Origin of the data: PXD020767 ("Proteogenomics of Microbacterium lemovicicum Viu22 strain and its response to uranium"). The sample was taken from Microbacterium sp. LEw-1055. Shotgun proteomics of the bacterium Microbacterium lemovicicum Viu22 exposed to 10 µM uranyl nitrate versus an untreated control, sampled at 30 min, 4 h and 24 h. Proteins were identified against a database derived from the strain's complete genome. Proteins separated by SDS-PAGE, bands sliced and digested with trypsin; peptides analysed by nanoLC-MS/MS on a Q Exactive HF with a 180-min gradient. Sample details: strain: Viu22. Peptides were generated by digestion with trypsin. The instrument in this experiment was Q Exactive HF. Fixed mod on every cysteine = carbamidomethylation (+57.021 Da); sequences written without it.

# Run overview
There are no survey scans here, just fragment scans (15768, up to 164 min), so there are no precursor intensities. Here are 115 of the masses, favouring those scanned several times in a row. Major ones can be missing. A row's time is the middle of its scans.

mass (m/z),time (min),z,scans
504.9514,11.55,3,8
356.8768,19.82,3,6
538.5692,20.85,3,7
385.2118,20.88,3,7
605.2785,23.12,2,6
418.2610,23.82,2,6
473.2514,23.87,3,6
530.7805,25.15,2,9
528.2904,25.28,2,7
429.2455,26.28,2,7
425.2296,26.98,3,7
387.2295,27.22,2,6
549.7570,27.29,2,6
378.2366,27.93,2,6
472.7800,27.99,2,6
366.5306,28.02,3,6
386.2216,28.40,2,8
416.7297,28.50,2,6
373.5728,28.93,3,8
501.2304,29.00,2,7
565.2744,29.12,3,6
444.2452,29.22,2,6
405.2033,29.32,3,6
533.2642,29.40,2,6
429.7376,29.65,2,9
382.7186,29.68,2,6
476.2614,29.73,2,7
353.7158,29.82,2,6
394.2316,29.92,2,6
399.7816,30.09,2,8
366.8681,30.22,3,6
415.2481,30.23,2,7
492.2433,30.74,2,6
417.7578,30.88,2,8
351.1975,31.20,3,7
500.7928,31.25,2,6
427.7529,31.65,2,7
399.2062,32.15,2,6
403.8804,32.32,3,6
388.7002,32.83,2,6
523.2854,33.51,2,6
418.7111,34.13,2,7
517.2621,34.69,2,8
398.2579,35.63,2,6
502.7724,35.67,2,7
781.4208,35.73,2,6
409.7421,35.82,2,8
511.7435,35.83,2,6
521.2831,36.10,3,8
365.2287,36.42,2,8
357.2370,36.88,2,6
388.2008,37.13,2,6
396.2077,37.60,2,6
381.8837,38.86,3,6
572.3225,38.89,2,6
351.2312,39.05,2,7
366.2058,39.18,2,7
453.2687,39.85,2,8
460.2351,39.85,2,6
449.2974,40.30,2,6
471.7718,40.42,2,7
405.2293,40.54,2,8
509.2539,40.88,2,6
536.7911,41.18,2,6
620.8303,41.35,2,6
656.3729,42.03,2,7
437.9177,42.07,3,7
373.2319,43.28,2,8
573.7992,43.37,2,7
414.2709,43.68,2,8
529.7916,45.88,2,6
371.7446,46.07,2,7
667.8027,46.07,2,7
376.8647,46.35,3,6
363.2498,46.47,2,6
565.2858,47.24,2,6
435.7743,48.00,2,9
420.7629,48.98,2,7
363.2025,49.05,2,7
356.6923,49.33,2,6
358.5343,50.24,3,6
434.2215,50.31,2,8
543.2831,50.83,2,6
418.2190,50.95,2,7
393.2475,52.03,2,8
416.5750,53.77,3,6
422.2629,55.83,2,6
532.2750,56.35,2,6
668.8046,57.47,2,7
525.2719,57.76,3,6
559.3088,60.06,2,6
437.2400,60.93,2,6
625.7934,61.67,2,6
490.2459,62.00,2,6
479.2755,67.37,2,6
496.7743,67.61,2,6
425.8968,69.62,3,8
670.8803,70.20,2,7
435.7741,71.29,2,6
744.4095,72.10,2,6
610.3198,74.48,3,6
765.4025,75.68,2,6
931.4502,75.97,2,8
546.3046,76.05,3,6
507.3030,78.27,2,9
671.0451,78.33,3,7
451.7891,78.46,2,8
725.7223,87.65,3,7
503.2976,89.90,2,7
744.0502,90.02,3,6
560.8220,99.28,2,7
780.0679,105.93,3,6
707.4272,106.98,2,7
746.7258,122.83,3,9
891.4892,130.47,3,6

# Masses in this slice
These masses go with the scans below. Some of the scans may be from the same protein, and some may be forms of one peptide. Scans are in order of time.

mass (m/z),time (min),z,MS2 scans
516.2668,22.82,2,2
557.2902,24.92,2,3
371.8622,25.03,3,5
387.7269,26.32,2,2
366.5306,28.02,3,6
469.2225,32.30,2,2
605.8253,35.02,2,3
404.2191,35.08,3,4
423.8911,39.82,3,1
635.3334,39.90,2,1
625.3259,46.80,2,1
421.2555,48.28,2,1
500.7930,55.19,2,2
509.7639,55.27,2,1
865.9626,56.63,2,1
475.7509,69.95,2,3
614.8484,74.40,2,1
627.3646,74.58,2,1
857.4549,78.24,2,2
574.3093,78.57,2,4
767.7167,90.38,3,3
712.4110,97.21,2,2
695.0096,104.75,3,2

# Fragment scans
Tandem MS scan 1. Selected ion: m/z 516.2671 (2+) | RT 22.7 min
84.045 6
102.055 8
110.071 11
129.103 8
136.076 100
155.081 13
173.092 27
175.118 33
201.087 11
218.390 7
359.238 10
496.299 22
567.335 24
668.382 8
Match: EAYTAHIAR, almost certain
Fragment assignments: 136.076 Imm-Y | 175.118 y1 | 173.092 a2 | 567.335 y5 | 496.299 y4 | 201.087 b2 | 110.071 Imm-H | 359.238 y3 | 102.055 a1 | 668.382 y6 | 84.045 Imm-E-H2O

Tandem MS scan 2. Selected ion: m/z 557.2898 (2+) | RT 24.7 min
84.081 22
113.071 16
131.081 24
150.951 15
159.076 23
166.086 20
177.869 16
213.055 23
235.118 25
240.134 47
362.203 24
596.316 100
Match: GTVM(ox)LPHGTGK, highly likely
Fragment assignments: 596.316 y6 | 240.134 b3-H2O | 235.118 PH internal | 131.081 a2 | 362.203 y4 | 159.076 b2 | 84.081 Imm-K-NH3

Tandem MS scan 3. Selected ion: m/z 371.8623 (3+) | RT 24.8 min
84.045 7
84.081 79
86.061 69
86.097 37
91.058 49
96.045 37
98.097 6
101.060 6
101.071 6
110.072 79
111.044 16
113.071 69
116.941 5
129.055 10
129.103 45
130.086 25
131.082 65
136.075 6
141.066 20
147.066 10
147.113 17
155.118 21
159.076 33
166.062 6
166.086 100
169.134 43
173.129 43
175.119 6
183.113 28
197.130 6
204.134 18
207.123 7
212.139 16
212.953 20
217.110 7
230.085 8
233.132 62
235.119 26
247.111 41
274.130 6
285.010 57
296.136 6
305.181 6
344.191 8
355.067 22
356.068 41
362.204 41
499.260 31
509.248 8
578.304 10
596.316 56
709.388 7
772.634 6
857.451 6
Same neutral mass as scan 2, at another charge and at about the same time. The peaks in common include that scan's b2, y4 and y6.
Match: GTVM(ox)LPHGTGK, almost certain
Fragment assignments: 84.081 Imm-K-NH3 | 110.072 Imm-H | 131.082 a2 | 596.316 y6 | 129.103 y1-H2O | 362.204 y4 | 86.097 Imm-L/I | 159.076 b2 | 499.260 y5 | 130.086 y1-NH3 | 141.066 b2-H2O | 204.134 y2 | 147.113 y1 | 578.304 y6-H2O | 344.191 y4-H2O | 709.388 y7 | 305.181 y3 | 296.136 HGT internal

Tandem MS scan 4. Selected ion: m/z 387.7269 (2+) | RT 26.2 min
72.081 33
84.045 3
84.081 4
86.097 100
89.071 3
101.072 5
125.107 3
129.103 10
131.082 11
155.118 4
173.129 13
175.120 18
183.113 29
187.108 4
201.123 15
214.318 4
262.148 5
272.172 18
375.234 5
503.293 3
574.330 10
Match: LSAQLSR, almost certain
Fragment assignments: 86.097 Imm-L/I | 183.113 b2-H2O | 175.120 y1 | 201.123 b2 | 173.129 a2 | 574.330 y5 | 375.234 y3 | 101.072 Imm-Q | 262.148 y2 | 503.293 y4 | 84.045 Imm-Q-NH3

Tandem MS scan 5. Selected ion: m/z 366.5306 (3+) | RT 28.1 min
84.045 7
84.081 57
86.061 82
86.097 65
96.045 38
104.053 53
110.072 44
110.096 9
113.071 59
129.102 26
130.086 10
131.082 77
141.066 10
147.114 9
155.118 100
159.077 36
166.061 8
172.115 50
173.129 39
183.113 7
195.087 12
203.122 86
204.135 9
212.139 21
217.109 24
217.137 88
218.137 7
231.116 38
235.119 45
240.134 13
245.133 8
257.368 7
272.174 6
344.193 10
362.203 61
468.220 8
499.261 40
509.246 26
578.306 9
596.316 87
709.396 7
Relative to scan 2, this peptide measures about 16.00 Da lighter. Shared peaks include that scan's b2, y4 and y6.
Match: GTVMLPHGTGK, almost certain
Fragment assignments: 596.316 y6 | 131.082 a2 | 86.097 Imm-L/I | 362.203 y4 | 84.081 Imm-K-NH3 | 104.053 Imm-M | 110.072 Imm-H | 499.261 y5 | 159.077 b2 | 129.102 y1-H2O | 240.134 b3-H2O | 141.066 b2-H2O | 344.193 y4-H2O | 130.086 y1-NH3 | 147.114 y1 | 578.306 y6-H2O | 204.135 y2 | 709.396 y7

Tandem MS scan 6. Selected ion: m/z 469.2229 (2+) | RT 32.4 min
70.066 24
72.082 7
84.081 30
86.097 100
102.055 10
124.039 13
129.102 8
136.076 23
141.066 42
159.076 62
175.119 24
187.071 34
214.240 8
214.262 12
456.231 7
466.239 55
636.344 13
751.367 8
Match: GEDGIGAYR, almost certain
Protein: ATPase (RSA3_12130, A0A147F626, Microbacterium testaceum)
Fragment assignments: 86.097 Imm-L/I | 159.076 a2 | 466.239 y4 | 187.071 b2 | 175.119 y1 | 136.076 Imm-Y | 636.344 y6 | 102.055 Imm-E | 751.367 y7

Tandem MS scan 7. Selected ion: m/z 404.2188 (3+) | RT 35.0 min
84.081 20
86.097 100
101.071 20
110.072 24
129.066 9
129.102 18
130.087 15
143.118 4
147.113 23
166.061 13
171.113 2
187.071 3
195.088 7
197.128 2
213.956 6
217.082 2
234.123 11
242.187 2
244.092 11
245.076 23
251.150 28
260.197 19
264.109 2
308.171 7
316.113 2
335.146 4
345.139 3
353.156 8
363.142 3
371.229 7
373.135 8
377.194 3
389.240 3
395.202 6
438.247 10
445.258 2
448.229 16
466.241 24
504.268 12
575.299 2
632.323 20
Match: IHGSALGADELK, almost certain
Protein: Transketolase (tktA, A0A4Y3QP12, Microbacterium testaceum)
Fragment assignments: 86.097 Imm-L/I | 251.150 b2 | 466.241 b5 | 110.072 Imm-H | 245.076 DE internal | 147.113 y1 | 101.071 GA-CO internal | 84.081 Imm-K-NH3 | 632.323 y6 | 260.197 y2 | 129.102 y1-H2O | 448.229 b5-H2O | 130.087 y1-NH3 | 504.268 y4 | 244.092 GAD internal | 438.247 a5 | 129.066 GA internal | 353.156 HGSA internal | 373.135 GADE internal | 308.171 b3 | 371.229 y3-H2O | 195.088 HG internal | 395.202 b4 | 143.118 LG-CO internal | 187.071 AD internal | 377.194 b4-H2O | 389.240 y3 | 217.082 DE-CO internal | 171.113 LG internal | 242.187 y2-H2O | 316.113 ADE internal | 575.299 y5

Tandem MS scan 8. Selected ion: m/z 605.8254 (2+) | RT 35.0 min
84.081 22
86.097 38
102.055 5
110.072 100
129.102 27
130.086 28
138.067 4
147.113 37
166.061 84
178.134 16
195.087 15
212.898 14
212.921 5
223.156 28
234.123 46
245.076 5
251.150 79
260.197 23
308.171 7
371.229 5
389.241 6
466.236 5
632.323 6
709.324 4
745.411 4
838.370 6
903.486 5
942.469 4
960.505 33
The same neutral mass as scan 7, in a different charge state and at about the same time. The peaks in common include scan 7's b2, b3, b5, y1, y2, y3 and y6.
Match: IHGSALGADELK, almost certain
Protein: Transketolase (tktA, A0A4Y3QP12, Microbacterium testaceum)
Fragment assignments: 110.072 Imm-H | 251.150 b2 | 86.097 Imm-L/I | 147.113 y1 | 960.505 y10 | 223.156 a2 | 130.086 y1-NH3 | 129.102 y1-H2O | 260.197 y2 | 84.081 Imm-K-NH3 | 195.087 HG internal | 308.171 b3 | 389.241 y3 | 632.323 y6 | 245.076 DE internal | 466.236 b5 | 371.229 y3-H2O | 102.055 Imm-E | 903.486 y9 | 745.411 y7

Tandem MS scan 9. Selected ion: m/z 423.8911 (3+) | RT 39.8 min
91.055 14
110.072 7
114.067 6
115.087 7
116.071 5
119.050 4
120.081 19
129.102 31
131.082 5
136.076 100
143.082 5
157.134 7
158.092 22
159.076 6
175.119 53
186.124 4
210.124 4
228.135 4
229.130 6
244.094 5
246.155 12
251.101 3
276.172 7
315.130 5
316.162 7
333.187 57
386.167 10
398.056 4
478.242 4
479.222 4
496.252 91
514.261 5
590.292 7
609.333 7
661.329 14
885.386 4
Match: FKAAGDALYSAR, almost certain
Protein: ATPase (RSA3_12130, A0A147F626, Microbacterium testaceum)
Fragment assignments: 136.076 Imm-Y | 496.252 y4 | 333.187 y3 | 175.119 y1 | 158.092 y1-NH3 | 120.081 Imm-F | 661.329 b7 | 246.155 y2 | 609.333 y5 | 316.162 y3-NH3 | 276.172 b2 | 590.292 b6 | 115.087 AA-CO internal | 159.076 SA internal | 229.130 y2-NH3 | 315.130 AAGD internal | 131.082 SA-CO internal | 244.094 AGD internal | 143.082 AA internal | 478.242 y4-H2O | 479.222 y4-NH3 | 251.101 YS internal

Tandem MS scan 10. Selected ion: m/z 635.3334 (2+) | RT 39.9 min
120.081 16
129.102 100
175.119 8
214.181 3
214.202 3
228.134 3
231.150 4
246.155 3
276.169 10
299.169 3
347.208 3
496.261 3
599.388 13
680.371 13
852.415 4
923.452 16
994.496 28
Same neutral mass as scan 9, at another charge and at about the same time. The peaks in common include scan 9's b2, y1, y2 and y4.
Match: FKAAGDALYSAR, almost certain
Protein: ATPase (RSA3_12130, A0A147F626, Microbacterium testaceum)
Fragment assignments: 994.496 y10 | 923.452 y9 | 120.081 Imm-F | 680.371 y6 | 276.169 b2 | 175.119 y1 | 852.415 y8 | 496.261 y4 | 347.208 b3 | 246.155 y2

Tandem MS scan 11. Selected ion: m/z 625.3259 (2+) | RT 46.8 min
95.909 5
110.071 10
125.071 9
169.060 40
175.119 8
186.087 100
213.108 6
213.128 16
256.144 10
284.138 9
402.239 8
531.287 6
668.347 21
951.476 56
Match: GQIPWHENIR, almost certain
Protein: Cytochrome bc1 complex cytochrome b subunit (DC432_02360, A0A2T7WW73, Microbacterium testaceum)
Fragment assignments: 186.087 b2 | 951.476 y7 | 169.060 b2-NH3 | 668.347 y5 | 110.071 Imm-H | 256.144 PW-CO internal | 284.138 PW internal | 175.119 y1 | 531.287 y4

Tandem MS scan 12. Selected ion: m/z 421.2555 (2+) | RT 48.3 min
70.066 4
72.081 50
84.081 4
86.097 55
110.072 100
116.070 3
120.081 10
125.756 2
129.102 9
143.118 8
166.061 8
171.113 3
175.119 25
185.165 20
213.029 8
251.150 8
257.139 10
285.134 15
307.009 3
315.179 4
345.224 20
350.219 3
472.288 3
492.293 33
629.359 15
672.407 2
Match: VLHFGIR, highly likely
Protein: Transketolase (tktA, A0A4Y3QP12, Microbacterium testaceum)
Fragment assignments: 110.072 Imm-H | 86.097 Imm-L/I | 72.081 Imm-V | 492.293 y4 | 175.119 y1 | 185.165 a2 | 345.224 y3 | 285.134 HF internal | 257.139 HF-CO internal | 120.081 Imm-F | 251.150 LH internal | 143.118 GI-CO internal | 315.179 y5 2+ | 350.219 b3 | 171.113 GI internal

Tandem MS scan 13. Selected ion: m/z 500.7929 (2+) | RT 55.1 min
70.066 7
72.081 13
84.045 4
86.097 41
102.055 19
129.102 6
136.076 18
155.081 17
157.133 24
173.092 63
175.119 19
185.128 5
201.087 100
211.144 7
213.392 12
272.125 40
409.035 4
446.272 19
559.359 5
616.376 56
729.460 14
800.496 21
Match: AEALGLTAVR, almost certain
Fragment assignments: 201.087 b2 | 173.092 a2 | 616.376 y6 | 86.097 Imm-L/I | 272.125 b3 | 157.133 AL-CO internal | 800.496 y8 | 102.055 Imm-E | 175.119 y1 | 446.272 y4 | 729.460 y7 | 72.081 Imm-V | 559.359 y5 | 185.128 AL internal | 84.045 Imm-E-H2O

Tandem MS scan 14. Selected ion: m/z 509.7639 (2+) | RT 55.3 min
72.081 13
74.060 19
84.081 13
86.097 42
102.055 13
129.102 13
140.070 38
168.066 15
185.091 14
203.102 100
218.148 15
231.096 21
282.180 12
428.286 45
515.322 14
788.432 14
Match: TESWSPLAK, almost certain
Fragment assignments: 203.102 a2 | 428.286 y4 | 86.097 Imm-L/I | 231.096 b2 | 74.060 a1 | 218.148 y2 | 185.091 SP internal | 788.432 y7 | 515.322 y5 | 102.055 Imm-E | 129.102 y1-H2O | 84.081 Imm-K-NH3 | 282.180 PLA internal

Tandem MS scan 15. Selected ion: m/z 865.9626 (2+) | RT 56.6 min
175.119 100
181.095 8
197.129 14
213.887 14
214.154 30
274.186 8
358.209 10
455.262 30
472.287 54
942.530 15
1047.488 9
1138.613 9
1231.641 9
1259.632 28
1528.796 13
Match: QLGNYGREEIVPTVR, highly likely
Fragment assignments: 175.119 y1 | 472.287 y4 | 214.154 a2 | 455.262 y4-NH3 | 1259.632 b11 | 942.530 y8 | 197.129 VP internal | 358.209 y3-NH3 | 1231.641 a11 | 1138.613 y10-NH3 | 1047.488 b9 | 274.186 y2

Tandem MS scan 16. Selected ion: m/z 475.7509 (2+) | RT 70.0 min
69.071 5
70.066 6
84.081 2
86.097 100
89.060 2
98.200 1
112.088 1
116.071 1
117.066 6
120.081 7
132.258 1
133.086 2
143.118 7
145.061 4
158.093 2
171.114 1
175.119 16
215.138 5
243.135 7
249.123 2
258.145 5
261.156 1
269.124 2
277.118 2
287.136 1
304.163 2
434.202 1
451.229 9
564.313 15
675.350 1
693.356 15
Match: SGIELFER, almost certain
Fragment assignments: 86.097 Imm-L/I | 175.119 y1 | 564.313 y4 | 693.356 y5 | 451.229 y3 | 120.081 Imm-F | 143.118 GI-CO internal | 243.135 IE internal | 117.066 a2 | 215.138 IE-CO internal | 258.145 b3 | 145.061 b2 | 304.163 y2 | 277.118 FE internal | 249.123 FE-CO internal | 158.093 y1-NH3 | 675.350 y5-H2O | 287.136 y2-NH3 | 171.114 GI internal | 434.202 y3-NH3 | 112.088 Imm-R-NH3

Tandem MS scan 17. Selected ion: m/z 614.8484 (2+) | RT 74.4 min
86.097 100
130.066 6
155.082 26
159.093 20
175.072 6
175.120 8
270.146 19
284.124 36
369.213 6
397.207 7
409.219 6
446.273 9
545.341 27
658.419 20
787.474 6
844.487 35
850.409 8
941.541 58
Match: SSLPGEIVLTGR, almost certain
Fragment assignments: 86.097 Imm-L/I | 941.541 y9 | 284.124 PGE internal | 844.487 y8 | 545.341 y5 | 155.082 PG internal | 658.419 y6 | 270.146 b3-H2O | 446.273 y4 | 175.120 y1 | 397.207 LPGE internal | 787.474 y7 | 175.072 b2

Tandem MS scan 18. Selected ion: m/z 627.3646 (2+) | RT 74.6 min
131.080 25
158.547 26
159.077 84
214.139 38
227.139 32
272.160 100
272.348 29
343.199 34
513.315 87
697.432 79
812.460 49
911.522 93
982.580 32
Match: SALAVDAIPLQR, almost certain
Fragment assignments: 272.160 b3 | 911.522 y8 | 513.315 y4 | 159.077 b2 | 697.432 y6 | 812.460 y7 | 343.199 b4 | 982.580 y9 | 131.080 a2

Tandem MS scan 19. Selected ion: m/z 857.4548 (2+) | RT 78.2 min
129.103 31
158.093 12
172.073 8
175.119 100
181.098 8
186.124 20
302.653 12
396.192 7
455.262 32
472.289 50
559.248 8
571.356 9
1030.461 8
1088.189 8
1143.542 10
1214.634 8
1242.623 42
Against scan 15, the neutral mass is about 17.02 Da lighter. The peaks in common include that scan's y1 and y4. Moved by the same mass: that scan's b9 to 1030.461, b11 to 1242.623.
Match: (pyro)-QLGNYGREEIVPTVR, highly likely
Fragment assignments: 175.119 y1 | 472.289 y4 | 1242.623 b11 | 455.262 y4-NH3 | 158.093 y1-NH3 | 1143.542 b10 | 571.356 y5 | 172.073 GN internal | 1030.461 b9 | 559.248 b5 | 396.192 b4

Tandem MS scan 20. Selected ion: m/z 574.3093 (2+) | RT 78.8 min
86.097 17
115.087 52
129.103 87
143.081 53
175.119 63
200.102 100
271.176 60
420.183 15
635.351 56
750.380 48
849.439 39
Match: AAGVVDVVFDR, almost certain
Fragment assignments: 200.102 b3 | 175.119 y1 | 635.351 y5 | 143.081 b2 | 115.087 a2 | 750.380 y6 | 849.439 y7 | 420.183 y3-NH3

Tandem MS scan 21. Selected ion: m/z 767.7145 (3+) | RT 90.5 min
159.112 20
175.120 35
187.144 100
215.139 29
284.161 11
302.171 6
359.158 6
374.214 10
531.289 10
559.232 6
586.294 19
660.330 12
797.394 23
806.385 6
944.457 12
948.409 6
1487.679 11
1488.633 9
Match: TLSVGDLKGEDEIFHELQDR, highly likely
Fragment assignments: 187.144 a2 | 175.120 y1 | 215.139 b2 | 797.394 y6 | 944.457 y7 | 660.330 y5 | 1487.679 y12 | 284.161 b3-H2O | 531.289 y4 | 302.171 b3 | 359.158 SVGD internal

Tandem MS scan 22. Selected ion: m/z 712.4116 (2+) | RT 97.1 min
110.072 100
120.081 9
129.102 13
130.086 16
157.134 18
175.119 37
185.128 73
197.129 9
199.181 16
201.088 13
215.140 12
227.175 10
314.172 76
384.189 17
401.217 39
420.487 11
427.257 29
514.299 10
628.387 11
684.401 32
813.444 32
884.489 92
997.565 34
Match: IAELIAEGLLPER, almost certain
Fragment assignments: 884.489 y8 | 314.172 b3 | 185.128 b2 | 401.217 y3 | 175.119 y1 | 997.565 y9 | 813.444 y7 | 684.401 y6 | 427.257 b4 | 157.134 a2 | 384.189 y3-NH3 | 199.181 LI-CO internal | 201.088 AE internal | 227.175 LI internal | 514.299 y4

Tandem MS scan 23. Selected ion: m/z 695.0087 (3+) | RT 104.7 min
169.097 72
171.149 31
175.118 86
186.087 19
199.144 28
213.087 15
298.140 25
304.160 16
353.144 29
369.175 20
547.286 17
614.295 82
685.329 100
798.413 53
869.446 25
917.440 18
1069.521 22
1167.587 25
Match: VVGQYPDGTPAEALAYFER, almost certain
Protein: ATPase (RSA3_12130, A0A147F626, Microbacterium testaceum)
Fragment assignments: 685.329 y5 | 175.118 y1 | 614.295 y4 | 169.097 PA internal | 798.413 y6 | 171.149 a2 | 199.144 b2 | 869.446 y7 | 298.140 PAE internal | 1069.521 y9 | 369.175 PAEA internal | 186.087 GQ internal | 917.440 b9 | 547.286 b5 | 304.160 y2 | 213.087 PD internal

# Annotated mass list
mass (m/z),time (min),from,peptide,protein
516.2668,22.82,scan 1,EAYTAHIAR,-
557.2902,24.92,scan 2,GTVM(ox)LPHGTGK,-
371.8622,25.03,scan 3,GTVM(ox)LPHGTGK,-
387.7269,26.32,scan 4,LSAQLSR,-
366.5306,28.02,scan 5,GTVMLPHGTGK,-
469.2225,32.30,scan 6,GEDGIGAYR,ATPase (A0A147F626)
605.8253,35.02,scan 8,IHGSALGADELK,tktA
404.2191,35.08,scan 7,IHGSALGADELK,tktA
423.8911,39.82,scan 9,FKAAGDALYSAR,ATPase (A0A147F626)
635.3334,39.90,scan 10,FKAAGDALYSAR,ATPase (A0A147F626)
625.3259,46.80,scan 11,GQIPWHENIR,Cytochrome bc1 complex cytochrome b subunit (A0A2T7WW73)
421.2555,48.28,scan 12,VLHFGIR,tktA
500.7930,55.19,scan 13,AEALGLTAVR,-
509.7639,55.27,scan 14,TESWSPLAK,-
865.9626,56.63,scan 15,QLGNYGREEIVPTVR,-
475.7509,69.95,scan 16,SGIELFER,-
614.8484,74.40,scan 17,SSLPGEIVLTGR,-
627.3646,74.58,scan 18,SALAVDAIPLQR,-
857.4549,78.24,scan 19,(pyro)-QLGNYGREEIVPTVR,-
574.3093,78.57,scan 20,AAGVVDVVFDR,-
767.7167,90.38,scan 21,TLSVGDLKGEDEIFHELQDR,-
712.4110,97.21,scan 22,IAELIAEGLLPER,-
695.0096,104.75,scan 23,VVGQYPDGTPAEALAYFER,ATPase (A0A147F626)

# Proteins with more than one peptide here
- Scans 6, 9, 10 and 23: 3 peptides of ATPase (RSA3_12130, A0A147F626, Microbacterium testaceum). These scans cover residues 9-27, 208-216 and 240-251 of its 393 residues.
- Scans 7, 8 and 12: 2 peptides of Transketolase (tktA, A0A4Y3QP12, Microbacterium testaceum). These scans cover residues 275-286 and 426-432 of its 699 residues.